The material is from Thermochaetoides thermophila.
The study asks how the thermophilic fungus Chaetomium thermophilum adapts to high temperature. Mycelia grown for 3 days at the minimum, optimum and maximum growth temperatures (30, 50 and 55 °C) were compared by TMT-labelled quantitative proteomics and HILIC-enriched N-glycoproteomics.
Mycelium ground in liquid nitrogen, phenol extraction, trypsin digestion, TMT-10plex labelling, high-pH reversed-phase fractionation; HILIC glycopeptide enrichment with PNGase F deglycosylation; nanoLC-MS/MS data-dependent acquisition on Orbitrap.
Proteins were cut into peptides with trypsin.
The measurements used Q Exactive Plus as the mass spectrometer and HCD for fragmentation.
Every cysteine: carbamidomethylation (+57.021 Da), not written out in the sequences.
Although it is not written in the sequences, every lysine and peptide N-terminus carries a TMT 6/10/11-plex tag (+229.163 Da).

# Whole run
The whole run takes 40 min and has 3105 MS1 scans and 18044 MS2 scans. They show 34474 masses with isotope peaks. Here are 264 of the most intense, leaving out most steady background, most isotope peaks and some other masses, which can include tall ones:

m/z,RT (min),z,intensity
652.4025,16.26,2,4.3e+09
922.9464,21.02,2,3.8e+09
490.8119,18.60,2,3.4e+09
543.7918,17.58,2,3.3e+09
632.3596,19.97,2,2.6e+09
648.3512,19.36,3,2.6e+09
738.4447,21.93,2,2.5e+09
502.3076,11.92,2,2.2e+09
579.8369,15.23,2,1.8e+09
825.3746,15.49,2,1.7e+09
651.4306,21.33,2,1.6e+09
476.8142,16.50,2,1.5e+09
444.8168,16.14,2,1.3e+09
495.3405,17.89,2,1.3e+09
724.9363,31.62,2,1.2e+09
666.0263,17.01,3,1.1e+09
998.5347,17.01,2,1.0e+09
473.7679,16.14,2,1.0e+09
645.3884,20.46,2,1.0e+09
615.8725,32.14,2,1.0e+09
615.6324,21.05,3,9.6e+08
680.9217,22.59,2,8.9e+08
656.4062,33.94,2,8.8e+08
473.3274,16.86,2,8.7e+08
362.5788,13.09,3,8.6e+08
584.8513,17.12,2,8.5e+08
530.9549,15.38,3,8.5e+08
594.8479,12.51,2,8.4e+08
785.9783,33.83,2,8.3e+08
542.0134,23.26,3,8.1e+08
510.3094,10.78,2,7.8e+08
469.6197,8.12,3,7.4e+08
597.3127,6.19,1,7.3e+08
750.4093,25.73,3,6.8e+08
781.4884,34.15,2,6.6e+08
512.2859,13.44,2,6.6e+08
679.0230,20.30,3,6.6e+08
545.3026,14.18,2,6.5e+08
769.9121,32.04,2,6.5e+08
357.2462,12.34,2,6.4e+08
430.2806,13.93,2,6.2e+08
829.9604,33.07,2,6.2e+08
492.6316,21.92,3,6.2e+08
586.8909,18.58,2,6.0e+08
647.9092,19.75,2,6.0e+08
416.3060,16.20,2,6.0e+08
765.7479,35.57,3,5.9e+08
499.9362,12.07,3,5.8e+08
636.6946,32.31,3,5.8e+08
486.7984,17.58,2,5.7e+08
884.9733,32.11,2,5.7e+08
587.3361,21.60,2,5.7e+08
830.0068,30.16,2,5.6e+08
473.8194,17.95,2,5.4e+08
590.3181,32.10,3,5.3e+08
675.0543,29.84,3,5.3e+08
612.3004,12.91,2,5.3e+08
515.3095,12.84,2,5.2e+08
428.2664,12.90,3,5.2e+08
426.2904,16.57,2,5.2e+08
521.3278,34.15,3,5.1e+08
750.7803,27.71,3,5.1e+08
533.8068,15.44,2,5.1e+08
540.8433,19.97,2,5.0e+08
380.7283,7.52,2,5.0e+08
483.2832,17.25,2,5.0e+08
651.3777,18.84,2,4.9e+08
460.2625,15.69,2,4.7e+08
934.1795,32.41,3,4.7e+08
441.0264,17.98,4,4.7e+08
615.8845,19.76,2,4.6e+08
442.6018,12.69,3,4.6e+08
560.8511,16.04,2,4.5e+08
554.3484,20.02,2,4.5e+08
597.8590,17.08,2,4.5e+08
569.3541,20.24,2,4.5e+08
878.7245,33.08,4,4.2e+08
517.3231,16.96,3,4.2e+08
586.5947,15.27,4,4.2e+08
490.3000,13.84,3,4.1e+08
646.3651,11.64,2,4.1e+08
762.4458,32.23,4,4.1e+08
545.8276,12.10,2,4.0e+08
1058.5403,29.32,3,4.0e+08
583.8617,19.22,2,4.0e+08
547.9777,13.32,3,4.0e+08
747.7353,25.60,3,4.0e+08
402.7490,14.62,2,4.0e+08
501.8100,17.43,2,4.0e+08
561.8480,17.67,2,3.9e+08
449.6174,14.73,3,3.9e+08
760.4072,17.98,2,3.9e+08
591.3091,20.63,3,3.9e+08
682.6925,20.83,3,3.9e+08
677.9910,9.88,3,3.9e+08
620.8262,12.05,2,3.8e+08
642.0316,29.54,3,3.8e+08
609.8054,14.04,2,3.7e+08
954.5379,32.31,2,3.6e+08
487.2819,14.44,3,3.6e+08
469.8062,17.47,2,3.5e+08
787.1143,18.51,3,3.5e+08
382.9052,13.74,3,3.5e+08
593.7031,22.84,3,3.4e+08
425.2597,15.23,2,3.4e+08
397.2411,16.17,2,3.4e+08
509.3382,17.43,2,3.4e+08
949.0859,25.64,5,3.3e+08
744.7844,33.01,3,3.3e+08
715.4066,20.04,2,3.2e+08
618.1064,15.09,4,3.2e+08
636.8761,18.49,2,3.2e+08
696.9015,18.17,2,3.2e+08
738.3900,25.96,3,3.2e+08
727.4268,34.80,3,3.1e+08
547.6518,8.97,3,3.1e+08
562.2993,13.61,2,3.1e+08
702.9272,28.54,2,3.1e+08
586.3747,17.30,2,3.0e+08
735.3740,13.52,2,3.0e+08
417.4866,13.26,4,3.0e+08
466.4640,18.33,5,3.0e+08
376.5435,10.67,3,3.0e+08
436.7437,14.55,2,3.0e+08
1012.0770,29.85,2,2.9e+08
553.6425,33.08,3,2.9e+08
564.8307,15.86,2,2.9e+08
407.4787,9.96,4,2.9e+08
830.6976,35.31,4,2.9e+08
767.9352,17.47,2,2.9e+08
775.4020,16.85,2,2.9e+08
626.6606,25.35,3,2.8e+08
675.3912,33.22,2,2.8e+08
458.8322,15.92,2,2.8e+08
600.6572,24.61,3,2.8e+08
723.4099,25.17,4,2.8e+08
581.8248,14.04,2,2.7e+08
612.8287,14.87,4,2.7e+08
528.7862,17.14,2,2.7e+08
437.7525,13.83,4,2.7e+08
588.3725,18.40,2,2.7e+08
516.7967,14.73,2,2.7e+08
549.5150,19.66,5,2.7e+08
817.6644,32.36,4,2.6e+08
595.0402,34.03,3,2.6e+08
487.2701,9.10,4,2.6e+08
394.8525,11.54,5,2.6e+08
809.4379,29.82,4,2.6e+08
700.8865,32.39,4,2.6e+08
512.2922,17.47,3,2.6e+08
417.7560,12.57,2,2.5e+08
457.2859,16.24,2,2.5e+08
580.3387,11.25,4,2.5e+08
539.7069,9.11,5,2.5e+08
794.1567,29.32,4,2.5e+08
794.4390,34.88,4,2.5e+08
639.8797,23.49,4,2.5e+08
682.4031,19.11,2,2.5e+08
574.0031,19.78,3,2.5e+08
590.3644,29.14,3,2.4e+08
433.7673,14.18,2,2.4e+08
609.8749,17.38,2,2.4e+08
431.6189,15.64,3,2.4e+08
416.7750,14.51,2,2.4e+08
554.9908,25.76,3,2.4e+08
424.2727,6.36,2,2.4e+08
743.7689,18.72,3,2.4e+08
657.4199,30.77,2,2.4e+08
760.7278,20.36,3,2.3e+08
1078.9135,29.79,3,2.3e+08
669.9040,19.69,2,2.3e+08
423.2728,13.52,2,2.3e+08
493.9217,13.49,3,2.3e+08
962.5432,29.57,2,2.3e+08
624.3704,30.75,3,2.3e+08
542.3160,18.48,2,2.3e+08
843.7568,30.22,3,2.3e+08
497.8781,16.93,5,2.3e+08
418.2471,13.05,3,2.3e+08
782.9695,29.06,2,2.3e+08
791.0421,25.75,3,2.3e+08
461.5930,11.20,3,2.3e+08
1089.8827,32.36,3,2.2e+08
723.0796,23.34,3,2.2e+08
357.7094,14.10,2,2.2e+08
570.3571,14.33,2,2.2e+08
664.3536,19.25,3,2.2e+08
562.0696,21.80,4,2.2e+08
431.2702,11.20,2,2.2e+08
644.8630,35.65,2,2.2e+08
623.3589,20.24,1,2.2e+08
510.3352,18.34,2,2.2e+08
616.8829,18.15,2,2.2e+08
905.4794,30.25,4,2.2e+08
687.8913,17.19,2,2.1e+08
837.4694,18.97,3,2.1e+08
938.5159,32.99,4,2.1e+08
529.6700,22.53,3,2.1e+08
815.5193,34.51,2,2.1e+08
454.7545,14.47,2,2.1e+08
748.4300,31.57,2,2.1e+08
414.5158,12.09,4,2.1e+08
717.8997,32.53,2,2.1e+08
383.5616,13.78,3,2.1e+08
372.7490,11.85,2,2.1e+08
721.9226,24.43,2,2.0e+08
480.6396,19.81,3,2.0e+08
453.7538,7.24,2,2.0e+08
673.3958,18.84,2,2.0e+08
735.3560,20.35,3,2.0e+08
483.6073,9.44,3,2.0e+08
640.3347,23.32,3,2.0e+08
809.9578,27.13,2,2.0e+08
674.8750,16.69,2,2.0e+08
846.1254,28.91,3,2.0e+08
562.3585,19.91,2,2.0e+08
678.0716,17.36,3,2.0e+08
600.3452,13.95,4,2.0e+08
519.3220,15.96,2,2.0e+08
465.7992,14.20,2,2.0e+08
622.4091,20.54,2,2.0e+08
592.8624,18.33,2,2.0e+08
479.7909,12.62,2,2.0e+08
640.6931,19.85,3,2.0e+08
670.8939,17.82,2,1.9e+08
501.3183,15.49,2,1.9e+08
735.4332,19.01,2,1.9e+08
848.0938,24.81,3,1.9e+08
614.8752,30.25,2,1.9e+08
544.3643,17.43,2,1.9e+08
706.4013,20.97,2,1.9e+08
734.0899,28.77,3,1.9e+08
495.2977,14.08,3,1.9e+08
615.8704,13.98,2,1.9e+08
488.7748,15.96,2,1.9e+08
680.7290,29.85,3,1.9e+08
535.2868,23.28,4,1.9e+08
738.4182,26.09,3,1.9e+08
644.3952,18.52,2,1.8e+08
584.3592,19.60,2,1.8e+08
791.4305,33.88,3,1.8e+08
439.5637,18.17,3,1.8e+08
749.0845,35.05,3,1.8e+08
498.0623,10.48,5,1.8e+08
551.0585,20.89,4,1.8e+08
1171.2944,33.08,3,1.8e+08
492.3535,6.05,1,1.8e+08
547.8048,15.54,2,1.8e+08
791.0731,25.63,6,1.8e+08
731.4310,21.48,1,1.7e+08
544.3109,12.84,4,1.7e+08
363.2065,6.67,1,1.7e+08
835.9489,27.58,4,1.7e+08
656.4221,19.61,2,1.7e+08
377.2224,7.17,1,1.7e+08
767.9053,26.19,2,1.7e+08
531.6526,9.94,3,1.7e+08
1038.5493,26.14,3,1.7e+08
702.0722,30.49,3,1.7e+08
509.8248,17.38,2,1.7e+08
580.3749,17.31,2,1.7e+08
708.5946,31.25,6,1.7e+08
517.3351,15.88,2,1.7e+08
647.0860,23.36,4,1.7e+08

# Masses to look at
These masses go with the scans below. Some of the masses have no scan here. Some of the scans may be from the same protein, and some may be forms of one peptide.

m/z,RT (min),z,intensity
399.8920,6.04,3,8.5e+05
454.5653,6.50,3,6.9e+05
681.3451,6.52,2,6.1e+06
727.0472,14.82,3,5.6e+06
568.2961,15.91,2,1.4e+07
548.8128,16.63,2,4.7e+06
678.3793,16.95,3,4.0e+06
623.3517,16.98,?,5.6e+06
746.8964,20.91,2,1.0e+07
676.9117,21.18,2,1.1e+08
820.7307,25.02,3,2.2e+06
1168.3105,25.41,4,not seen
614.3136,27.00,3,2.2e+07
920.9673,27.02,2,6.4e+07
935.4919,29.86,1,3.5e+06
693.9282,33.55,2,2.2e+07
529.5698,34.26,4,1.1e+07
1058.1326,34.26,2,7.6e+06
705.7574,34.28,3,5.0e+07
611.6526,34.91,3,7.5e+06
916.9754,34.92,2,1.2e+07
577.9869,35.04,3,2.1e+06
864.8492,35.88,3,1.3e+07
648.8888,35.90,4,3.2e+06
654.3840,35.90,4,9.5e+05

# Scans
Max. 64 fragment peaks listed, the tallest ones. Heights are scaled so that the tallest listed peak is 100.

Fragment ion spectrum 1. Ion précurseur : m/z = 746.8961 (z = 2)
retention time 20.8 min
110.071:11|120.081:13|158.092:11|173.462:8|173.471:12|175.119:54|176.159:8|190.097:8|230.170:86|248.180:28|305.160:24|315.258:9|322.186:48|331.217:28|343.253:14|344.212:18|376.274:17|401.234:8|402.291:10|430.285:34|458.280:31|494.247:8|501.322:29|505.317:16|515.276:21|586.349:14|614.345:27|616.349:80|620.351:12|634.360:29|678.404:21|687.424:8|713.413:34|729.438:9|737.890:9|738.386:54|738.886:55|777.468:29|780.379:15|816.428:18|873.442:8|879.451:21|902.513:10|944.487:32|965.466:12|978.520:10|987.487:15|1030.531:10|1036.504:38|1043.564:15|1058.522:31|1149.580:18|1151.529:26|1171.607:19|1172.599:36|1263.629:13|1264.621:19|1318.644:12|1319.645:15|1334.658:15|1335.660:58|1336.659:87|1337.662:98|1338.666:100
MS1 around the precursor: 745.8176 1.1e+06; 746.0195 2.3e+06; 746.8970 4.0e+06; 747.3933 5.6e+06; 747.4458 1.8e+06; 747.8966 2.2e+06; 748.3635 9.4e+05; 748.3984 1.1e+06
Annotation: F immonium at 120.081, y1-NH3 at 158.092, y1 at 175.119, whole tag at 230.170, y2-NH3 at 305.160, y2 at 322.186, b1 at 344.212, b2 at 401.234, b3 at 515.276, a4 at 586.349, b4 at 614.345, y6 at 620.351, b5 at 713.413, parent-H2O++ at 737.890, parent-NH3++ at 738.386, parent-NH3++ isotope at 738.886, y7 at 780.379, b6 at 873.442, y8 at 879.451, y9 at 978.520, b8 at 987.487, a9 at 1030.531, b9 at 1058.522, y11 at 1149.580, b10 at 1171.607
Rank 1: NGNVVCGGALFR 99%
Protein: MIF4G domain-containing protein (CTHT_0071550, G0SFP0, Chaetomium thermophilum)

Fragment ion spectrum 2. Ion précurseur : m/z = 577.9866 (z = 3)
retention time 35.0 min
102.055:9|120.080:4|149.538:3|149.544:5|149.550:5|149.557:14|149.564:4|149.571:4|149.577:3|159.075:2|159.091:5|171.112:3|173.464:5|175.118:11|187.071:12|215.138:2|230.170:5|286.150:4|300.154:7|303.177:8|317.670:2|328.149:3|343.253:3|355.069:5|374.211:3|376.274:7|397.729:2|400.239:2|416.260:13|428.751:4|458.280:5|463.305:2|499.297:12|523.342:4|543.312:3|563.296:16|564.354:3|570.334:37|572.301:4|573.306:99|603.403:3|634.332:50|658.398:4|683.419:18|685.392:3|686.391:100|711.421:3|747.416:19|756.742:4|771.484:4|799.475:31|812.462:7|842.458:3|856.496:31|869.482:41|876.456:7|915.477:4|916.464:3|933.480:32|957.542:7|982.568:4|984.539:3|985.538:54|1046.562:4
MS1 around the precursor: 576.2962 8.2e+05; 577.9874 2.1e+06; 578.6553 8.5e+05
Annotation: E immonium at 102.055, int(GE-CO) at 159.075, int(LG) at 171.112, y1 at 175.118, int(GE) at 187.071, whole tag at 230.170, y2-NH3 at 286.150, int(LGE) at 300.154, y2 at 303.177, y5++ at 317.670, b1 at 343.253, y6++ at 374.211, y3 at 416.260, b2 at 458.280, y4-CH4SO at 499.297, y4 at 563.296, y5-CH4SO at 570.334, b3 at 573.306, y5 at 634.332, a4 at 658.398, y6-CH4SO at 683.419, b4 at 686.391, y6 at 747.416, a5 at 771.484, b5 at 799.475, y7-CH4SO at 812.462, b6 at 856.496, y8-CH4SO at 869.482, y7 at 876.456, y8-H2O at 915.477, y8 at 933.480, a7 at 957.542, y9-CH4SO at 982.568, b7 at 985.538, y9 at 1046.562
Rank 1: IDDILGEIAM(+15.99)IQR 99%
Protein: Uncharacterized protein (CTHT_0015440, G0S1Z9, Chaetomium thermophilum)

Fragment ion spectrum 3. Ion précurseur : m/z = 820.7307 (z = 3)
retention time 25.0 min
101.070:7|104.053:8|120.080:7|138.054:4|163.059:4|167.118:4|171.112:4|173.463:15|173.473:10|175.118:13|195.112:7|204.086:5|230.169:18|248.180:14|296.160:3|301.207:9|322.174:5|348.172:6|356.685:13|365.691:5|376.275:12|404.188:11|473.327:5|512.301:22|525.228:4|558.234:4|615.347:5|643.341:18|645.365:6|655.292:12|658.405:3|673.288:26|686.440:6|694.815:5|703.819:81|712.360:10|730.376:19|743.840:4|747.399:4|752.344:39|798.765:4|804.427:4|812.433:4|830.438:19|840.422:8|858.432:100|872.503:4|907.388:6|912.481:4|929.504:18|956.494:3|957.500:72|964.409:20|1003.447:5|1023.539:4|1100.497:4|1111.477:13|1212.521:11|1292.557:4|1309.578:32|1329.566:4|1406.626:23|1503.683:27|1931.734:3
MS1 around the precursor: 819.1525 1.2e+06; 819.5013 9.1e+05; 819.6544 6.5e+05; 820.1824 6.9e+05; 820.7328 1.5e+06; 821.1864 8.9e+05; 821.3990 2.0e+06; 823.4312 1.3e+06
Annotation: Q immonium at 101.070, M immonium at 104.053, F immonium at 120.080, int(PP-CO) at 167.118, y1 at 175.118, int(PP) at 195.112, whole tag at 230.169, int(PPT) at 296.160, b1 at 301.207, y3 at 404.188, b3 at 512.301, int(PNMSQ) at 558.234, a4 at 615.347, b4 at 643.341, y12++ at 655.292, y6 at 673.288, y13-H2O++ at 694.815, y13++ at 703.819, b5-H2O at 712.360, b5 at 730.376, y14++ at 752.344, a6 at 830.438, b6-H2O at 840.422, b6 at 858.432, y8 at 907.388, a7 at 929.504, b7 at 957.500, y9 at 964.409, y10 at 1111.477, y11 at 1212.521, y12-NH3 at 1292.557, y12 at 1309.578, y13 at 1406.626, y14 at 1503.683
Rank 1: APNMSQVPPPTFGSFPGDNDR 99%
Protein: MIF4G domain-containing protein (CTHT_0071550, G0SFP0, Chaetomium thermophilum)

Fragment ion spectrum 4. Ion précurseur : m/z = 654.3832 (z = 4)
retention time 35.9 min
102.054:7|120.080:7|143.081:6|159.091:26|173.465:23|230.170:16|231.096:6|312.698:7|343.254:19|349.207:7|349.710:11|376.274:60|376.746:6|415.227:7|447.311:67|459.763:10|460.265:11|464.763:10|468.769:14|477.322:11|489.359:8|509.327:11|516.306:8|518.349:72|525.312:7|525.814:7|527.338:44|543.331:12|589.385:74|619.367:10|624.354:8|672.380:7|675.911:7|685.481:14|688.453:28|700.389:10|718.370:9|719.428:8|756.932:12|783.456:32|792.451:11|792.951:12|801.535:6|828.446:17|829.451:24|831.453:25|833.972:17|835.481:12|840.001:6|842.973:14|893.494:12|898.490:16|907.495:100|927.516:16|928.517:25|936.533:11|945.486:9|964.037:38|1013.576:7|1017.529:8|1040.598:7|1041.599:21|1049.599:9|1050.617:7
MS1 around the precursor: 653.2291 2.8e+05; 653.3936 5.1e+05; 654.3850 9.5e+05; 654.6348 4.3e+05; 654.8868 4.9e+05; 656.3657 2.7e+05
Annotation: int(AA) at 143.081, whole tag at 230.170, b1 at 343.254, y1 at 376.274, y2 at 447.311, b3-H2O at 509.327, y3 at 518.349, b3 at 527.338, y4 at 589.385, y10++ at 619.367, y11++ at 675.911, y5 at 688.453, y12++ at 719.428, y13++ at 783.456, y6 at 801.535, b6 at 835.481, y14++ at 840.001, b7 at 936.533
Rank 1: LPSPPNTLQSLLATEIVAAAK with a sodium ion in place of a proton (+21.982 Da) (unlocalised) 90%
Protein: Protein phosphatase (CTHT_0060920, G0SF61, Chaetomium thermophilum)

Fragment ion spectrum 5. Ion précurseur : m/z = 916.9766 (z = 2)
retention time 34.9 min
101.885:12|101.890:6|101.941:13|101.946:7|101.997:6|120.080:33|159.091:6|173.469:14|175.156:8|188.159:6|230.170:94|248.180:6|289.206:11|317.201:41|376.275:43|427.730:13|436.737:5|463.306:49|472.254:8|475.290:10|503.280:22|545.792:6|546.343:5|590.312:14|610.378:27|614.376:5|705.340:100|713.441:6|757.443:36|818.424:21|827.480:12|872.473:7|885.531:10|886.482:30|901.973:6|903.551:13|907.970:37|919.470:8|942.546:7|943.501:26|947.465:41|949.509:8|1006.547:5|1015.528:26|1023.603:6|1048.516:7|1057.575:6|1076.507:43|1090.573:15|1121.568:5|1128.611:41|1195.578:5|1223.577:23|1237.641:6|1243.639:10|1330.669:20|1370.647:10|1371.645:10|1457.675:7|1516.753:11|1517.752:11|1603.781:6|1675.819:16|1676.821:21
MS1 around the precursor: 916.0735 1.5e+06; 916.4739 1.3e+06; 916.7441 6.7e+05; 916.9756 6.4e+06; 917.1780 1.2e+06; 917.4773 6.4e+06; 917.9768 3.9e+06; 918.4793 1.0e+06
Annotation: F immonium at 120.080, W immonium at 159.091, whole tag at 230.170, a1 at 289.206, b1 at 317.201, y1 at 376.275, y2 at 463.306, a2 at 475.290, b2 at 503.280, b3 at 590.312, y3 at 610.378, b4 at 705.340, y4 at 757.443, b5 at 818.424, y5 at 886.482, parent-H2O++ at 907.970, a6 at 919.470, b6 at 947.465, y6 at 1015.528, a7 at 1048.516, b7 at 1076.507, y7 at 1128.611, a8 at 1195.578, b8 at 1223.577, y8 at 1243.639, y9 at 1330.669, b9 at 1370.647, b9 isotope at 1371.645, b10 at 1457.675, y10 at 1516.753, y10 isotope at 1517.752
Rank 1: SWSDLEEFFSK 99%
Protein: Uncharacterized protein (CTHT_0015440, G0S1Z9, Chaetomium thermophilum)

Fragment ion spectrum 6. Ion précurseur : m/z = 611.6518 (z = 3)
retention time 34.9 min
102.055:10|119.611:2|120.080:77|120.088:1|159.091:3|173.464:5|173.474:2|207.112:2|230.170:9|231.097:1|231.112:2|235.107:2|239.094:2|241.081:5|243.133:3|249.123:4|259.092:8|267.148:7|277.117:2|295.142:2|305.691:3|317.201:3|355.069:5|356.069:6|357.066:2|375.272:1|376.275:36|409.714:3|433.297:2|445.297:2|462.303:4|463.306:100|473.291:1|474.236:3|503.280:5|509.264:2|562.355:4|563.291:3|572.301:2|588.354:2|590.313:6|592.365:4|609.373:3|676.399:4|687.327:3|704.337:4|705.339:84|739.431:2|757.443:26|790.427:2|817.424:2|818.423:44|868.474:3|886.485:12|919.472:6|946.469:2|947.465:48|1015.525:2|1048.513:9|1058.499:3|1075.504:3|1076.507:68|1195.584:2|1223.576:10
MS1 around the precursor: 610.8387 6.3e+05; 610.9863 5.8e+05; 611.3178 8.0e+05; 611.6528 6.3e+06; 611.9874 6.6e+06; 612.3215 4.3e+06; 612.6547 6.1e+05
The same neutral mass as scan 5, at another charge and at about the same time. Recurring here: scan 5's b6, b7, b8, y1, y2, y4, y5 and y6.
Annotation: E immonium at 102.055, F immonium at 120.080, W immonium at 159.091, int(FS-CO) at 207.112, whole tag at 230.170, int(EE-CO) at 231.097, int(FS) at 235.107, int(EE-H2O) at 241.081, int(LE) at 243.133, int(EF-CO) at 249.123, int(EE) at 259.092, int(FF-CO) at 267.148, int(EF) at 277.117, int(FF) at 295.142, y3++ at 305.691, b1 at 317.201, y1 at 376.275, y2-H2O at 445.297, y2 at 463.306, b2 at 503.280, b3-H2O at 572.301, b3 at 590.313, y3-H2O at 592.365, b4-H2O at 687.327, b4 at 705.339, y4-H2O at 739.431, y4 at 757.443, a5 at 790.427, b5 at 818.423, y5-H2O at 868.474, y5 at 886.485, a6 at 919.472, b6 at 947.465, y6 at 1015.525, a7 at 1048.513, b7-H2O at 1058.499, b7 at 1076.507, a8 at 1195.584, b8 at 1223.576
Rank 1: SWSDLEEFFSK 99%
Protein: Uncharacterized protein (CTHT_0015440, G0S1Z9, Chaetomium thermophilum)

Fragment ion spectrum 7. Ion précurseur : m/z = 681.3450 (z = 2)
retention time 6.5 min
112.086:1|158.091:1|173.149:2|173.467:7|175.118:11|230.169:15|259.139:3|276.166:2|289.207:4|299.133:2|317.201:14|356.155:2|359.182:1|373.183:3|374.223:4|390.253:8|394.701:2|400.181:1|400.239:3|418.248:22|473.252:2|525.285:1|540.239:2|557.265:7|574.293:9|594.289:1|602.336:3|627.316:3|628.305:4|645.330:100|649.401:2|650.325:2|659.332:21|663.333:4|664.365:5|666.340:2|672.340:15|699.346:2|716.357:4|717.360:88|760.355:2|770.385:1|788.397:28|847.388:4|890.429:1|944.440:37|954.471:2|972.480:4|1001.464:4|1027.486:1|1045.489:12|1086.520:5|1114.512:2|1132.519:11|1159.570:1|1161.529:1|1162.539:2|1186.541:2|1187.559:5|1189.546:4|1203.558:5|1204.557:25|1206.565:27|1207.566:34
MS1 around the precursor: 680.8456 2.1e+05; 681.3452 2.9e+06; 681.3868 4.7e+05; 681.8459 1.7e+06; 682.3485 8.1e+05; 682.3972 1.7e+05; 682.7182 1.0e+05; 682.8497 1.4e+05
Annotation: R-NH3 immonium at 112.086, y1-NH3 at 158.091, y1 at 175.118, whole tag at 230.169, y2-NH3 at 259.139, y2 at 276.166, a1 at 289.207, int(PSN) at 299.133, b1 at 317.201, y3-NH3 at 373.183, a2 at 390.253, int(PSNT) at 400.181, b2-H2O at 400.239, b2 at 418.248, y5-NH3 at 557.265, y5 at 574.293, b4 at 602.336, y6-H2O at 627.316, y6-NH3 at 628.305, y6 at 645.330, parent-H2O++ at 672.340, b5-H2O at 699.346, b5 at 717.360, y7 at 760.355, b6-H2O at 770.385, b6 at 788.397, y8 at 847.388, y9 at 944.440, b8-H2O at 954.471, b8 at 972.480, y10-H2O at 1027.486, y10 at 1045.489, b9 at 1086.520
Rank 1: STPSDAPSNTR 99%
Protein: Protein phosphatase (CTHT_0060920, G0SF61, Chaetomium thermophilum)

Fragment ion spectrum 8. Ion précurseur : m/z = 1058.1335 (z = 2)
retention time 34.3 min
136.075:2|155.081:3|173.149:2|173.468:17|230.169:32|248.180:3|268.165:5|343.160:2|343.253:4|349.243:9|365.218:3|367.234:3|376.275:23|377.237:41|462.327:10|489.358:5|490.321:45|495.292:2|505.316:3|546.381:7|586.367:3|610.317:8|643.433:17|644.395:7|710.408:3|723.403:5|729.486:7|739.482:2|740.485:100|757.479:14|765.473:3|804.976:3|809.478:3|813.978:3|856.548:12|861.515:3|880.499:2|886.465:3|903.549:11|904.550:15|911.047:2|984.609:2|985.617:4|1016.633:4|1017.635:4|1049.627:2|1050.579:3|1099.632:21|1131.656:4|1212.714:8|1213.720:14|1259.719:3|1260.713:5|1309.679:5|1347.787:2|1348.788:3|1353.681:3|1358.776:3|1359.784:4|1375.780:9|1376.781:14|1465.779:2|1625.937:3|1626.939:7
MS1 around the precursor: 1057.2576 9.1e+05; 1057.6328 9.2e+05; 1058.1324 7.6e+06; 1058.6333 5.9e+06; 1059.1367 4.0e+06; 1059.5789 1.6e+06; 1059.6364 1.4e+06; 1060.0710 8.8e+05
Annotation: Y immonium at 136.075, int(PG) at 155.081, whole tag at 230.169, int(LPG) at 268.165, int(VQD) at 343.160, a1 at 349.243, int(PPGI) at 365.218, int(PGIV) at 367.234, y1 at 376.275, b1 at 377.237, a2 at 462.327, y2 at 489.358, b2 at 490.321, int(PGIVQ) at 495.292, y3 at 546.381, int(PGIVQD) at 610.317, y4 at 643.433, b4 at 644.395, a5 at 729.486, y5 at 740.485, b5 at 757.479, b6 at 856.548, y6 at 903.549, b7 at 984.609, y7 at 1016.633, y7 isotope at 1017.635, parent-NH3++ at 1049.627, b8 at 1099.632, y8 at 1131.656, b9 at 1212.714, y9 at 1259.719, a10 at 1347.787, a10 isotope at 1348.788, y10 at 1358.776, y10 isotope at 1359.784, b10 at 1375.780, b10 isotope at 1376.781, y13 at 1625.937
Rank 1: FLPGIVQDIYPPGIK 99%
Protein: MIF4G domain-containing protein (CTHT_0071550, G0SFP0, Chaetomium thermophilum)

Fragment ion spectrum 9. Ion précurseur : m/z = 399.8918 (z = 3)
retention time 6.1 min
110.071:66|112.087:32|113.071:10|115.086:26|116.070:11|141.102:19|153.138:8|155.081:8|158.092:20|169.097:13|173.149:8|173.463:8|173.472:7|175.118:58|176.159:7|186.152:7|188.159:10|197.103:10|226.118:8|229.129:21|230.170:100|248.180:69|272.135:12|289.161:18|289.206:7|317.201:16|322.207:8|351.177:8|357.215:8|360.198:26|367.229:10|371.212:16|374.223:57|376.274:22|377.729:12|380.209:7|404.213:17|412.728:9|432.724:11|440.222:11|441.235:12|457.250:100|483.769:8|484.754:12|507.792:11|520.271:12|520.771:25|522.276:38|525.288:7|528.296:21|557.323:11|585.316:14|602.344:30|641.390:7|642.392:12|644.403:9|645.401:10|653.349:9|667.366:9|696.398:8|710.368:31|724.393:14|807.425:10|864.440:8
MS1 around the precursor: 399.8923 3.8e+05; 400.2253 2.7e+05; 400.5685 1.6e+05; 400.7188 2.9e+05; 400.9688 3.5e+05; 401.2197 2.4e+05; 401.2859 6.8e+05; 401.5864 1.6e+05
Annotation: R-NH3 immonium at 112.087, int(PA-CO) at 141.102, int(GP) at 155.081, y1-NH3 at 158.092, int(PA) at 169.097, y1 at 175.118, int(PAG) at 226.118, y5++ at 229.129, whole tag at 230.170, y3-NH3 at 272.135, y3 at 289.161, a1 at 289.206, b1 at 317.201, y4 at 360.198, b6++ at 371.212, b2 at 374.223, y9-NH3++ at 404.213, y9++ at 412.728, y10-NH3++ at 432.724, y5-NH3 at 440.222, y10++ at 441.235, y5 at 457.250, b9++ at 483.769, b4 at 528.296, a5 at 557.323, b5 at 585.316, y7-NH3 at 653.349, y8-NH3 at 710.368, b6-NH3 at 724.393, y9-NH3 at 807.425, y10-NH3 at 864.440
Rank 1: SGPGGRPAGGR 99%
Protein: MIF4G domain-containing protein (CTHT_0071550, G0SFP0, Chaetomium thermophilum)

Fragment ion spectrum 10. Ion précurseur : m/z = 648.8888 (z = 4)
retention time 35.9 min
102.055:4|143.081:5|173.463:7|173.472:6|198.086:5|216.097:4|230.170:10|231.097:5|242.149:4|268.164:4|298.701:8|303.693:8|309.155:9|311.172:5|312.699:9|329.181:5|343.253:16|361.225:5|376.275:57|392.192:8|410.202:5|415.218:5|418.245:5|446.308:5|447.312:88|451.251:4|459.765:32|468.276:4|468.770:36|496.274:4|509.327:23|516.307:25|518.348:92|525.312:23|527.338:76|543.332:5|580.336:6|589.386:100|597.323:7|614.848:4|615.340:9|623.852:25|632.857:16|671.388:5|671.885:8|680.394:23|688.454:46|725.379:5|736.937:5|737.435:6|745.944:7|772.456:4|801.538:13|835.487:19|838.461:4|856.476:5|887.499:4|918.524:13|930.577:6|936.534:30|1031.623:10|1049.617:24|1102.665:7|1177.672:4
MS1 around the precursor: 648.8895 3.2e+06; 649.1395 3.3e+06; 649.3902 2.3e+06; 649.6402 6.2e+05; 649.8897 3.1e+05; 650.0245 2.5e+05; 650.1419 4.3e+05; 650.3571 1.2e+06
Compared with scan 4, the neutral mass is about 21.98 Da lighter. Recurring here: that scan's b6, b7, y1, y2, y3, y4, y5 and y6.
Annotation: E immonium at 102.055, int(AA) at 143.081, int(NT-H2O) at 198.086, int(NT) at 216.097, whole tag at 230.170, int(TE) at 231.097, int(LQ) at 242.149, int(PPN) at 309.155, int(NTL-H2O) at 311.172, int(NTL) at 329.181, b1 at 343.253, y1 at 376.275, int(PPNT) at 410.202, int(LATE) at 415.218, y2 at 447.312, b3-H2O at 509.327, y3 at 518.348, b3 at 527.338, y4 at 589.386, y5 at 688.454, y6 at 801.538, b6 at 835.487, b7-H2O at 918.524, y7 at 930.577, b7 at 936.534, y8 at 1031.623, b8 at 1049.617, y9 at 1102.665, b9 at 1177.672
Rank 1: LPSPPNTLQSLLATEIVAAAK 99%
Protein: Protein phosphatase (CTHT_0060920, G0SF61, Chaetomium thermophilum)

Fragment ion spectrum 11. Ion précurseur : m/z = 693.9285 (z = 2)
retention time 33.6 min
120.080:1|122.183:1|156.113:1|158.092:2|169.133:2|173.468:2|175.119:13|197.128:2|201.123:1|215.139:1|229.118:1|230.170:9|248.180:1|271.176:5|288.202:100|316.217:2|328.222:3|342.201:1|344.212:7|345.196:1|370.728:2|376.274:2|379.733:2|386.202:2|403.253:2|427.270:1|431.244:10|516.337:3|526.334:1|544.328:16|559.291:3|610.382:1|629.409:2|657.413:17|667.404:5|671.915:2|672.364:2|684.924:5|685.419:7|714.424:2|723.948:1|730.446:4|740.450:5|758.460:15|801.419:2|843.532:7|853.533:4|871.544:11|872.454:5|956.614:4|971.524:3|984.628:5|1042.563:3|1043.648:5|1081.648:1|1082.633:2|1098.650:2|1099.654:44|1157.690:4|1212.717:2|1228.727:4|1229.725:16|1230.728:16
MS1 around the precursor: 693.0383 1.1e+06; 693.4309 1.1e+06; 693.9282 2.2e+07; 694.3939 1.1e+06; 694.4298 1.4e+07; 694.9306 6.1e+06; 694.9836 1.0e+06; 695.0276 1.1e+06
Annotation: y1-NH3 at 158.092, y1 at 175.119, int(IT-H2O) at 197.128, int(SI) at 201.123, int(IT) at 215.139, int(LD) at 229.118, whole tag at 230.170, y2-NH3 at 271.176, y2 at 288.202, a1 at 316.217, int(IIT) at 328.222, int(LLD) at 342.201, b1 at 344.212, y3-NH3 at 386.202, a2 at 403.253, b2 at 431.244, a3 at 516.337, b3 at 544.328, b4 at 657.413, parent-H2O++ at 684.924, parent-NH3++ at 685.419, y6 at 730.446, b5-H2O at 740.450, b5 at 758.460, y7 at 843.532, b6-H2O at 853.533, b6 at 871.544, y8 at 956.614, b7 at 984.628, y9 at 1043.648, b8-H2O at 1081.648, b8-NH3 at 1082.633, b8 at 1099.654
Rank 1: NSIITLLDLR 99%
Protein: Uncharacterized protein (CTHT_0015440, G0S1Z9, Chaetomium thermophilum)

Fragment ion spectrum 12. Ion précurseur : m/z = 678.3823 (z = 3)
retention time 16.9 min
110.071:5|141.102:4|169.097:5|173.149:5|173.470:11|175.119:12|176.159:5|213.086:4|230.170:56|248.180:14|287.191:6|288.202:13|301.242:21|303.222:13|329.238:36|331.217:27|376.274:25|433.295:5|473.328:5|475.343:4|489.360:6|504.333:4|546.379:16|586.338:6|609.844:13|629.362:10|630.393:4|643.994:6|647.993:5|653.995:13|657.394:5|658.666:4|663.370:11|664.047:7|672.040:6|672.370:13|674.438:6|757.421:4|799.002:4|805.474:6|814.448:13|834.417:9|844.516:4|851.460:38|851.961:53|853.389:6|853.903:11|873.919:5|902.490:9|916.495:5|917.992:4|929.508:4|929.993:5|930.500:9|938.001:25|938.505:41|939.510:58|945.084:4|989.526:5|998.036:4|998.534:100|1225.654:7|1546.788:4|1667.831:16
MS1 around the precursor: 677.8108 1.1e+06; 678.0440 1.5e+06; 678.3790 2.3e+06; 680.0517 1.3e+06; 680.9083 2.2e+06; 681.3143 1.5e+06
Annotation: whole tag at 230.170, a1 at 303.222, b1 at 331.217, y1 at 376.274, y2 at 489.360, y3 at 546.379, b4 at 586.338, y8++ at 609.844, parent-H2O+++ at 672.040, parent-NH3+++ at 672.370, y4 at 674.438, y5 at 805.474, b6 at 814.448, y13++ at 851.460, y13++ isotope at 851.961
Rank 1: TPSALDREQMQGLK picked at isotope +1 99%
Protein: CBS domain-containing protein (CTHT_0028950, G0S7V5, Chaetomium thermophilum)

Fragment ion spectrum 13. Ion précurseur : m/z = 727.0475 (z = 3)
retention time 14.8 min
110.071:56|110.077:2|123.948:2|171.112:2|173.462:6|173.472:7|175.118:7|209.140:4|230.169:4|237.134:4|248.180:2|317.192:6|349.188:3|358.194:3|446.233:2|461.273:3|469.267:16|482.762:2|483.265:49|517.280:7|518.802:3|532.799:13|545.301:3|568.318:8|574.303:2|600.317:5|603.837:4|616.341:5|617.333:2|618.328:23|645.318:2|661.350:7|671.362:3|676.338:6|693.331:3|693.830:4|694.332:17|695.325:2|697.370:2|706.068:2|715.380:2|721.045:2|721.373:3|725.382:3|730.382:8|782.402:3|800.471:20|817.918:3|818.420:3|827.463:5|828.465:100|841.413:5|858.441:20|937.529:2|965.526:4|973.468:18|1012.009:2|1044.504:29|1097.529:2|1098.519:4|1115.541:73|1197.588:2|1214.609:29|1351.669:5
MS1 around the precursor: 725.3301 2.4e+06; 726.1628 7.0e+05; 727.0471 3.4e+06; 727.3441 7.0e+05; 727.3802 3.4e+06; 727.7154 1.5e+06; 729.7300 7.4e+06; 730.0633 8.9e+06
Annotation: H immonium at 110.071, int(VA) at 171.112, y1 at 175.118, int(HV-CO) at 209.140, whole tag at 230.169, int(HV) at 237.134, y3 at 317.192, y4 at 446.233, b7++ at 483.265, b3 at 517.280, b8++ at 532.799, y5 at 545.301, b9++ at 568.318, b4-H2O at 600.317, b10++ at 603.837, y6 at 616.341, b4 at 618.328, b11++ at 661.350, y13++ at 676.338, b5-H2O at 697.370, b5 at 715.380, parent-H2O+++ at 721.045, parent-NH3+++ at 721.373, b12++ at 725.382, y7 at 730.382, b13++ at 782.402, a6 at 800.471, b14++ at 817.918, b14++ isotope at 818.420, b6 at 828.465, y8-NH3 at 841.413, y8 at 858.441, a7 at 937.529, b7 at 965.526, y9 at 973.468, y10 at 1044.504, y11-H2O at 1097.529, y11-NH3 at 1098.519, y11 at 1115.541, y12-NH3 at 1197.588, y12 at 1214.609, y13 at 1351.669
Rank 1: TGETPLHVAADQNAVEAAR 99%
Protein: Uncharacterized protein (CTHT_0015440, G0S1Z9, Chaetomium thermophilum)

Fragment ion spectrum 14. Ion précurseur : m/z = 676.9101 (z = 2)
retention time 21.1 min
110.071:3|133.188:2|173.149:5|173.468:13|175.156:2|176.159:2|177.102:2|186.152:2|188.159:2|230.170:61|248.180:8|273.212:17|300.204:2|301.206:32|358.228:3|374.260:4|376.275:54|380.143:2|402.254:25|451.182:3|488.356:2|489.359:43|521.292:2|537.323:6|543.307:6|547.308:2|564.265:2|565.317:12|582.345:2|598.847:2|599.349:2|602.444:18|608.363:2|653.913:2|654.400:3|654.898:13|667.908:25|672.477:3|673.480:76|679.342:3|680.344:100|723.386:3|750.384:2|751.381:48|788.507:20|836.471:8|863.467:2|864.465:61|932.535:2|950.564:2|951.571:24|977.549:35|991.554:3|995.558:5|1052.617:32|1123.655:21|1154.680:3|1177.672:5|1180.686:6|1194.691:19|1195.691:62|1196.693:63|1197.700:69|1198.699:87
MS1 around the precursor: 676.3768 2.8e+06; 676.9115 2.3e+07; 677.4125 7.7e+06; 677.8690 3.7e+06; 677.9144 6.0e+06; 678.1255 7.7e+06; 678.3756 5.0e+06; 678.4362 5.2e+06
Annotation: whole tag at 230.170, a1 at 273.212, b1 at 301.206, a2 at 374.260, y1 at 376.275, int(TYD) at 380.143, b2 at 402.254, int(TYDA) at 451.182, y2 at 489.359, a3 at 537.323, b3-H2O at 547.308, b3 at 565.317, y3 at 602.444, parent-H2O++ at 667.908, y4 at 673.480, b4 at 680.344, a5 at 723.386, b5 at 751.381, y5 at 788.507, a6 at 836.471, b6 at 864.465, y6 at 951.571, b7 at 977.549, y7 at 1052.617
Rank 1: ATYDAIIK 99%
Protein: 3-hydroxyisobutyrate dehydrogenase (CTHT_0036890, G0S7M8, Chaetomium thermophilum)

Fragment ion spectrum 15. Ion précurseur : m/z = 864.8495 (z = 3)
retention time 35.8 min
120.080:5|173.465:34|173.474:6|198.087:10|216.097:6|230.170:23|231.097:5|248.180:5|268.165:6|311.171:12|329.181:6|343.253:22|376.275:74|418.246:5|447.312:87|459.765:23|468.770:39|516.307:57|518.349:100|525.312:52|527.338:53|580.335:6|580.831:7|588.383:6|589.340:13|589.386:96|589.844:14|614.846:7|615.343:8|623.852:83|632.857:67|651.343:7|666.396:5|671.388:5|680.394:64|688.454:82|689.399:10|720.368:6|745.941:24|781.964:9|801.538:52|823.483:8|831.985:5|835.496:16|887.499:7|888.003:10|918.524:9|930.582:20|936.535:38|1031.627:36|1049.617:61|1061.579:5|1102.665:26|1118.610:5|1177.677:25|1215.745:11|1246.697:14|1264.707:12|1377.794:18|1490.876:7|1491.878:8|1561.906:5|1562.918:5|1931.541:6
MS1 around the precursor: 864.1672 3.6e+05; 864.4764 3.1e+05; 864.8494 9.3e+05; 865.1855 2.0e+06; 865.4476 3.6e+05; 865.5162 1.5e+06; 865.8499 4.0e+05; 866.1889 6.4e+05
Same neutral mass as scan 10, in a different charge state and at about the same time. Shared peaks include that scan's y2, y3, y4, y5, y6, y7, y8 and y9.
Annotation: int(NT-H2O) at 198.087, int(NT) at 216.097, whole tag at 230.170, int(TE) at 231.097, int(NTL-H2O) at 311.171, int(NTL) at 329.181, b1 at 343.253, y1 at 376.275, y2 at 447.312, y3 at 518.349, b3 at 527.338, y4 at 589.386, int(PPNTLQ) at 651.343, y5 at 688.454, y6 at 801.538, b7-H2O at 918.524, y7 at 930.582, b7 at 936.535, y8 at 1031.627, b8 at 1049.617, y9 at 1102.665, b9 at 1177.677, y10 at 1215.745, b10-H2O at 1246.697, b10 at 1264.707, b11 at 1377.794, b12 at 1490.876, b12 isotope at 1491.878, b13 at 1561.906, b13 isotope at 1562.918
Rank 1: LPSPPNTLQSLLATEIVAAAK 99%
Protein: Protein phosphatase (CTHT_0060920, G0SF61, Chaetomium thermophilum)

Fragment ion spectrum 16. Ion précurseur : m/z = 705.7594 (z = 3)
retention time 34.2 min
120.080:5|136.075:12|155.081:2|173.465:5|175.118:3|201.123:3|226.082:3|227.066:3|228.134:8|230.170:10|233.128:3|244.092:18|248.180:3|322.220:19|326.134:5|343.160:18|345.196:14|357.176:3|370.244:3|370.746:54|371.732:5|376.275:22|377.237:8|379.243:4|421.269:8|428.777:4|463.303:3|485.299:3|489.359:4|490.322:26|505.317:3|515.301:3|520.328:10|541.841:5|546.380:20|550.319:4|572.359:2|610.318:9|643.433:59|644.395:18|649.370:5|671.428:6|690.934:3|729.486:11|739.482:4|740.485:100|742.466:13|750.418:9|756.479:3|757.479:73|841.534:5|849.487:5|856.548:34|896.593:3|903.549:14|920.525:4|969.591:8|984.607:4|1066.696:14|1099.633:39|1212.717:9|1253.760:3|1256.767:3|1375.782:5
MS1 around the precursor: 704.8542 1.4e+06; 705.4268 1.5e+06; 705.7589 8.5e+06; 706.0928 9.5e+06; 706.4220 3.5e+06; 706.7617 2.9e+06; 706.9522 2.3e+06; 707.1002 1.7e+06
The same neutral mass as scan 8, in a different charge state and at about the same time. Recurring here: scan 8's b9, b10, y1, y2, y3, y4, y5 and y6.
Annotation: F immonium at 120.080, Y immonium at 136.075, int(PG) at 155.081, int(VQ) at 228.134, whole tag at 230.170, int(QD) at 244.092, y4++ at 322.220, int(VQD) at 343.160, int(QDI) at 357.176, y5++ at 370.746, y1 at 376.275, b1 at 377.237, y2 at 489.359, b2 at 490.322, y3 at 546.380, int(PGIVQD) at 610.318, y4 at 643.433, b4 at 644.395, a5 at 729.486, y5 at 740.485, b5 at 757.479, b6 at 856.548, y6 at 903.549, b7 at 984.607, b8 at 1099.633, b9 at 1212.717, b10 at 1375.782
Rank 1: FLPGIVQDIYPPGIK 99%
Protein: MIF4G domain-containing protein (CTHT_0071550, G0SFP0, Chaetomium thermophilum)

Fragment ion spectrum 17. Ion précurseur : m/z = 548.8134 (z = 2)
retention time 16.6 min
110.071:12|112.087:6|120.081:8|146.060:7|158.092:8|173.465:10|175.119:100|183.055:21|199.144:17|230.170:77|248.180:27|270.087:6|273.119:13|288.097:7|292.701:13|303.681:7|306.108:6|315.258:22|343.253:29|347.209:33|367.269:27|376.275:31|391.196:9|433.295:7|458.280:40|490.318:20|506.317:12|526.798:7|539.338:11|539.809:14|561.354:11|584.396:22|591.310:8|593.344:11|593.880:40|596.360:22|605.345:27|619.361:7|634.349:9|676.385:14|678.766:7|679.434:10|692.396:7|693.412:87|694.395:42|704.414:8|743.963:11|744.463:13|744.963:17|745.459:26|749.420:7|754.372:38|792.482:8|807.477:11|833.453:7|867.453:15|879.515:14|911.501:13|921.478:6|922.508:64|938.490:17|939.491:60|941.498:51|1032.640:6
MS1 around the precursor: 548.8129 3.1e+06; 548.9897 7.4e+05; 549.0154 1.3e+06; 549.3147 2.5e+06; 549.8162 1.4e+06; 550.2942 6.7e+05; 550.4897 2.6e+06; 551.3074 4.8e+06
Annotation: R-NH3 immonium at 112.087, y1-NH3 at 158.092, y1 at 175.119, whole tag at 230.170, y2-NH3 at 273.119, a1 at 315.258, b1 at 343.253, b2 at 506.317, parent-H2O++ at 539.809, y5 at 591.310, b3 at 593.344, b4-H2O at 676.385, b4 at 694.395, y6 at 754.372, b5 at 807.477, b6 at 922.508
Rank 1: IYSTIDR 99%
Protein: Mating factor A secretion protein STE6-like protein (CTHT_0025690, G0S617, Chaetomium thermophilum)

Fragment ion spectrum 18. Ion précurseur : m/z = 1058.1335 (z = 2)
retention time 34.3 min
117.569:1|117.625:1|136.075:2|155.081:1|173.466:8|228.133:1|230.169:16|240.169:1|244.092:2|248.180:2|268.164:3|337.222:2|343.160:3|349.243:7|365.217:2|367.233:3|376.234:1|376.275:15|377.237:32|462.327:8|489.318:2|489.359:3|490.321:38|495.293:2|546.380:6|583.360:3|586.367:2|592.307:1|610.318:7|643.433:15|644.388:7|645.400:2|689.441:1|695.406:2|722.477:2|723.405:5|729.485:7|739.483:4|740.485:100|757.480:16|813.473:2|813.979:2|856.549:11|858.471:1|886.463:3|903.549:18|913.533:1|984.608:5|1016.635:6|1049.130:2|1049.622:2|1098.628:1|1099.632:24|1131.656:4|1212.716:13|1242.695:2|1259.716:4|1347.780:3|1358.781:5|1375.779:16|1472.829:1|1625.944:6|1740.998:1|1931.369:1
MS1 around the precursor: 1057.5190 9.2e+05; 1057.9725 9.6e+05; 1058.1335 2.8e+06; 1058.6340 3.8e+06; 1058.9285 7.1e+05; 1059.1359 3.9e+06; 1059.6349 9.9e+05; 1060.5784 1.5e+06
Same precursor as scan 8 and at about the same time. The peaks in common include that scan's y4, y5, y6, y7, y8, y9, y10 and y13.
Annotation: Y immonium at 136.075, int(PG) at 155.081, int(VQ) at 228.133, whole tag at 230.169, int(QD) at 244.092, int(LPG) at 268.164, int(VQD) at 343.160, a1 at 349.243, int(PPGI) at 365.217, int(PGIV) at 367.233, y1 at 376.275, b1 at 377.237, a2 at 462.327, y2 at 489.359, b2 at 490.321, int(PGIVQ) at 495.293, y3 at 546.380, int(PGIVQD) at 610.318, y4 at 643.433, a5 at 729.485, y5 at 740.485, b5 at 757.480, y13++ at 813.473, y13++ isotope at 813.979, b6 at 856.549, y6 at 903.549, b7 at 984.608, y7 at 1016.635, parent-H2O++ at 1049.130, parent-NH3++ at 1049.622, b8 at 1099.632, y8 at 1131.656, b9 at 1212.716, y9-NH3 at 1242.695, y9 at 1259.716, a10 at 1347.780, y10 at 1358.781, b10 at 1375.779, b11 at 1472.829, y13 at 1625.944
Rank 1: FLPGIVQDIYPPGIK 99%
Protein: MIF4G domain-containing protein (CTHT_0071550, G0SFP0, Chaetomium thermophilum)

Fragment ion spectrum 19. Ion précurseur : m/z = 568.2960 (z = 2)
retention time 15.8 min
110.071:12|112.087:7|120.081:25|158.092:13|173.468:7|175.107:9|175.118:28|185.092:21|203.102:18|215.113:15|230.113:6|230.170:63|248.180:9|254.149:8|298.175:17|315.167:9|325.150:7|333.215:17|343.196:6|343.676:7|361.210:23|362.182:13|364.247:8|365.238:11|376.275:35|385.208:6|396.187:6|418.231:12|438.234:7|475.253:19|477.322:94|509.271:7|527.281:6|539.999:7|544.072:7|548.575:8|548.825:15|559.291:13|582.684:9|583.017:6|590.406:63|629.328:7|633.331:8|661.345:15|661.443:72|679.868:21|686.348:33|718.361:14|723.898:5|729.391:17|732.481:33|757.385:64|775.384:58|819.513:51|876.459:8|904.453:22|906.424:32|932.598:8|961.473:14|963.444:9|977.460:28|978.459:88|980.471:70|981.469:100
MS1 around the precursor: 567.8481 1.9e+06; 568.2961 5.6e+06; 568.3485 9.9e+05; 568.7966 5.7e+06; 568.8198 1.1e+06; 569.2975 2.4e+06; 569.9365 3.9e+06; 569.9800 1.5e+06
Annotation: R-NH3 immonium at 112.087, F immonium at 120.081, y1-NH3 at 158.092, y1 at 175.118, y2-NH3 at 215.113, whole tag at 230.170, a1 at 333.215, b1 at 361.210, y3-NH3 at 362.182, b2 at 418.231, b3 at 475.253, parent-H2O++ at 559.291, b5 at 629.328, y7 at 661.345, b6 at 686.348, y8 at 718.361, a7 at 729.391, b7 at 757.385, y9 at 775.384, a8 at 876.459, b8 at 904.453, b9 at 961.473
Rank 1: MGGPGGAFGR 99%
Protein: MIF4G domain-containing protein (CTHT_0071550, G0SFP0, Chaetomium thermophilum)

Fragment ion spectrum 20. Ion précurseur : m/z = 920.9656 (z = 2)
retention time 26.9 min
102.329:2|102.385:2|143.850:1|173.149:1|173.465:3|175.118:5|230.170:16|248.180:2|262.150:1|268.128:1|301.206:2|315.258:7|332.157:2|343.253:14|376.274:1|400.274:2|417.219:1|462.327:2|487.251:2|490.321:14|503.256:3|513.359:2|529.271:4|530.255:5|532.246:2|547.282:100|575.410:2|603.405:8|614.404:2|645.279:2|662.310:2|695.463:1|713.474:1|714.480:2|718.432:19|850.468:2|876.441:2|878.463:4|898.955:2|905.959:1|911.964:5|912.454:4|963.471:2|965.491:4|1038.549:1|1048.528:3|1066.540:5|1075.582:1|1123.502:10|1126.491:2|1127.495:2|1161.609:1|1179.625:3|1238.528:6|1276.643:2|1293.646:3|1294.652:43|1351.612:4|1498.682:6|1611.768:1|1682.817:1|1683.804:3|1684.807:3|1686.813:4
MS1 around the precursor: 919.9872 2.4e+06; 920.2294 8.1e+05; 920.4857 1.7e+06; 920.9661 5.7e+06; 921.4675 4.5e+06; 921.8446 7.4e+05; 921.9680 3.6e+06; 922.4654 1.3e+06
Annotation: y1 at 175.118, whole tag at 230.170, y2 at 262.150, a1 at 315.258, y3-NH3 at 332.157, b1 at 343.253, a2 at 462.327, b2 at 490.321, y5-H2O at 529.271, y5-NH3 at 530.255, y5 at 547.282, a3 at 575.410, b3 at 603.405, y6-NH3 at 645.279, y6 at 662.310, b4 at 718.432, a5 at 850.468, y8 at 876.441, b5 at 878.463, parent-H2O++ at 911.964, parent-NH3++ at 912.454, y9 at 963.471, b6 at 965.491, a7 at 1038.549, b7-H2O at 1048.528, b7 at 1066.540, y10 at 1123.502, b8-H2O at 1161.609, b8 at 1179.625, y11 at 1238.528, b9-H2O at 1276.643, b9 at 1294.652, y12 at 1351.612, y13 at 1498.682
Rank 1: LFIDCSTIDPTSSR 99%
Protein: 3-hydroxyisobutyrate dehydrogenase (CTHT_0036890, G0S7M8, Chaetomium thermophilum)

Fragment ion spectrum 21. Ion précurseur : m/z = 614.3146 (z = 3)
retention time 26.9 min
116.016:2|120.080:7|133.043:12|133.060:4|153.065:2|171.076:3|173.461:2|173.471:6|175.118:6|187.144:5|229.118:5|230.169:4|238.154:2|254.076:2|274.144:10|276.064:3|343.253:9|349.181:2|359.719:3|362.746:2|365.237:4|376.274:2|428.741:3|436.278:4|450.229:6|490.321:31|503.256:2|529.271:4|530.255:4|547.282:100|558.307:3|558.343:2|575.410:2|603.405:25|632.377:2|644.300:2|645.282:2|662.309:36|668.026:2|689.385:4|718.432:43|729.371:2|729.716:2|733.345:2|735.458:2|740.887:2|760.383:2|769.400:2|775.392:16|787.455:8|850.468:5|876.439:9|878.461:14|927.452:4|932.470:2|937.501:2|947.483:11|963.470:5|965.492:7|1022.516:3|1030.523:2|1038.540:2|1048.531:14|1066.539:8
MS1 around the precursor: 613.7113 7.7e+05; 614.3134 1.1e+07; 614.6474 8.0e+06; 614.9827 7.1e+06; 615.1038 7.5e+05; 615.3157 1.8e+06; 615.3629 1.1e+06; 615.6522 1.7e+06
Same neutral mass as scan 20, in a different charge state and at about the same time. Recurring here: scan 20's b5, b6, b7, y1, y5, y6, y8 and y9.
Annotation: F immonium at 120.080, C(cam) immonium at 133.043, y1 at 175.118, int(ID) at 229.118, whole tag at 230.169, y5++ at 274.144, int(DC) at 276.064, b1 at 343.253, y3 at 349.181, y4 at 450.229, b2 at 490.321, y5-H2O at 529.271, y5-NH3 at 530.255, y5 at 547.282, a3 at 575.410, b3 at 603.405, y6-H2O at 644.300, y6-NH3 at 645.282, y6 at 662.309, b4 at 718.432, y7 at 775.392, a5 at 850.468, y8 at 876.439, b5 at 878.461, a6 at 937.501, b6-H2O at 947.483, y9 at 963.470, b6 at 965.492, a7 at 1038.540, b7-H2O at 1048.531, b7 at 1066.539
Rank 1: LFIDCSTIDPTSSR 99%
Protein: 3-hydroxyisobutyrate dehydrogenase (CTHT_0036890, G0S7M8, Chaetomium thermophilum)

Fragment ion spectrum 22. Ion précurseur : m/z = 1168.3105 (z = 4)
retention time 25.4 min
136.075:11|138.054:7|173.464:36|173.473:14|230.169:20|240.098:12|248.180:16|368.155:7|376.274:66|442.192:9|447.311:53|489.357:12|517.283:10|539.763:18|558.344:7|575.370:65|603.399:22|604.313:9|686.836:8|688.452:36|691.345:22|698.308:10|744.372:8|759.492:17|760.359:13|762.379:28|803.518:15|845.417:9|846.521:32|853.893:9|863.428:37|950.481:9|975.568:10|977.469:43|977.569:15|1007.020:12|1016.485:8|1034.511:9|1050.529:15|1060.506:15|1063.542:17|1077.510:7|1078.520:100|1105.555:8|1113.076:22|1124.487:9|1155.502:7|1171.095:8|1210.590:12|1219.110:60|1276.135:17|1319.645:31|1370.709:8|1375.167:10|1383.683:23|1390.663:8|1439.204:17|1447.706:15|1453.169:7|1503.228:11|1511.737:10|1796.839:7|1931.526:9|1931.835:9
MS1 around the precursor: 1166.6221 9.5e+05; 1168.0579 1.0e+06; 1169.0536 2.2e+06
Annotation: Y immonium at 136.075, whole tag at 230.169, y1 at 376.274, int(PTNE) at 442.192, y2 at 447.311, b3 at 517.283, y3-NH3 at 558.344, y3 at 575.370, b4 at 604.313, y4 at 688.452, b5 at 691.345, int(PTNEQQ) at 698.308, b6-H2O at 744.372, y5 at 759.492, b6 at 762.379, b7-H2O at 845.417, y6 at 846.521, b7 at 863.428, b8 at 977.469, y7 at 977.569, a9 at 1050.529, b9-H2O at 1060.506, y16++ at 1063.542, b9 at 1078.520, y17++ at 1113.076, y19-NH3++ at 1210.590, y19++ at 1219.110, y20++ at 1276.135, y21++ at 1319.645, y10 at 1370.709, y22-NH3++ at 1375.167, y22++ at 1383.683, b12 at 1390.663, y23-NH3++ at 1439.204, y23++ at 1447.706, y24-NH3++ at 1503.228, y24++ at 1511.737
Rank 1: EASSSATNTPTNEQQQQSNPDVNLNREETEYMSALQAK picked at isotope +1 90%
Protein: COP9 signalosome complex subunit 6 (CTHT_0037820, G0S874, Chaetomium thermophilum)

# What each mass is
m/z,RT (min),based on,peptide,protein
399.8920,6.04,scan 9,SGPGGRPAGGR,MIF4G domain-containing protein (G0SFP0)
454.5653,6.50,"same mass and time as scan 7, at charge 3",STPSDAPSNTR,Protein phosphatase (G0SF61)
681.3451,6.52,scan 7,STPSDAPSNTR,Protein phosphatase (G0SF61)
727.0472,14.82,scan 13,TGETPLHVAADQNAVEAAR,Uncharacterized protein (G0S1Z9)
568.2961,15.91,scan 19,MGGPGGAFGR,MIF4G domain-containing protein (G0SFP0)
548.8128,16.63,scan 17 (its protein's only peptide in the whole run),IYSTIDR,Mating factor A secretion protein STE6-like protein (G0S617) (rests on one peptide)
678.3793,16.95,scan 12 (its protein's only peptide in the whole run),TPSALDREQMQGLK picked at isotope +1,CBS domain-containing protein (G0S7V5) (rests on one peptide)
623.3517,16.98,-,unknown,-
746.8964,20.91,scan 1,NGNVVCGGALFR,MIF4G domain-containing protein (G0SFP0)
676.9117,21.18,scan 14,ATYDAIIK,3-hydroxyisobutyrate dehydrogenase (G0S7M8)
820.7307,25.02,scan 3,APNMSQVPPPTFGSFPGDNDR,MIF4G domain-containing protein (G0SFP0)
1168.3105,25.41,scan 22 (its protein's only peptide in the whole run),EASSSATNTPTNEQQQQSNPDVNLNREETEYMSALQAK picked at isotope +1,COP9 signalosome complex subunit 6 (G0S874) (rests on one peptide)
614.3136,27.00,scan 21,LFIDCSTIDPTSSR,3-hydroxyisobutyrate dehydrogenase (G0S7M8)
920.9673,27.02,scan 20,LFIDCSTIDPTSSR,3-hydroxyisobutyrate dehydrogenase (G0S7M8)
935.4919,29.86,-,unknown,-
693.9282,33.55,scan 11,NSIITLLDLR,Uncharacterized protein (G0S1Z9)
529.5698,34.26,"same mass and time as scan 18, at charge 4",FLPGIVQDIYPPGIK,MIF4G domain-containing protein (G0SFP0)
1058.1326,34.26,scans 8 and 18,FLPGIVQDIYPPGIK,MIF4G domain-containing protein (G0SFP0)
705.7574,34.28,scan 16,FLPGIVQDIYPPGIK,MIF4G domain-containing protein (G0SFP0)
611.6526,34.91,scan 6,SWSDLEEFFSK,Uncharacterized protein (G0S1Z9)
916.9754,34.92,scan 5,SWSDLEEFFSK,Uncharacterized protein (G0S1Z9)
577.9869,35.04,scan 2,IDDILGEIAM(+15.99)IQR,Uncharacterized protein (G0S1Z9)
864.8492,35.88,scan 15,LPSPPNTLQSLLATEIVAAAK,Protein phosphatase (G0SF61)
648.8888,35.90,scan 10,LPSPPNTLQSLLATEIVAAAK,Protein phosphatase (G0SF61)
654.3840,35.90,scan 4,"LPSPPNTLQSLLATEIVAAAK, carrying a sodium ion in place of a proton (+21.982 Da) at an undetermined site",Protein phosphatase (G0SF61)

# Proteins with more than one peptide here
- Scans 1, 3, 8, 9, 16, 18 and 19: 5 peptides of MIF4G domain-containing protein (CTHT_0071550, G0SFP0, Chaetomium thermophilum). These scans cover residues 175-195, 967-981, 1276-1287, 1470-1480 and 1533-1542 of its 1608 residues.
- Scans 2, 5, 6, 11 and 13: 4 peptides of Uncharacterized protein (CTHT_0015440, G0S1Z9, Chaetomium thermophilum). These scans cover residues 181-199, 589-599, 774-786 and 918-927 of its 1003 residues.
- Scans 4, 7, 10 and 15: 2 peptides of Protein phosphatase (CTHT_0060920, G0SF61, Chaetomium thermophilum). These scans cover residues 59-69 and 355-375 of its 433 residues.
- Scans 14, 20 and 21: 2 peptides of 3-hydroxyisobutyrate dehydrogenase (CTHT_0036890, G0S7M8, Chaetomium thermophilum). These scans cover residues 109-116 and 127-140 of its 338 residues.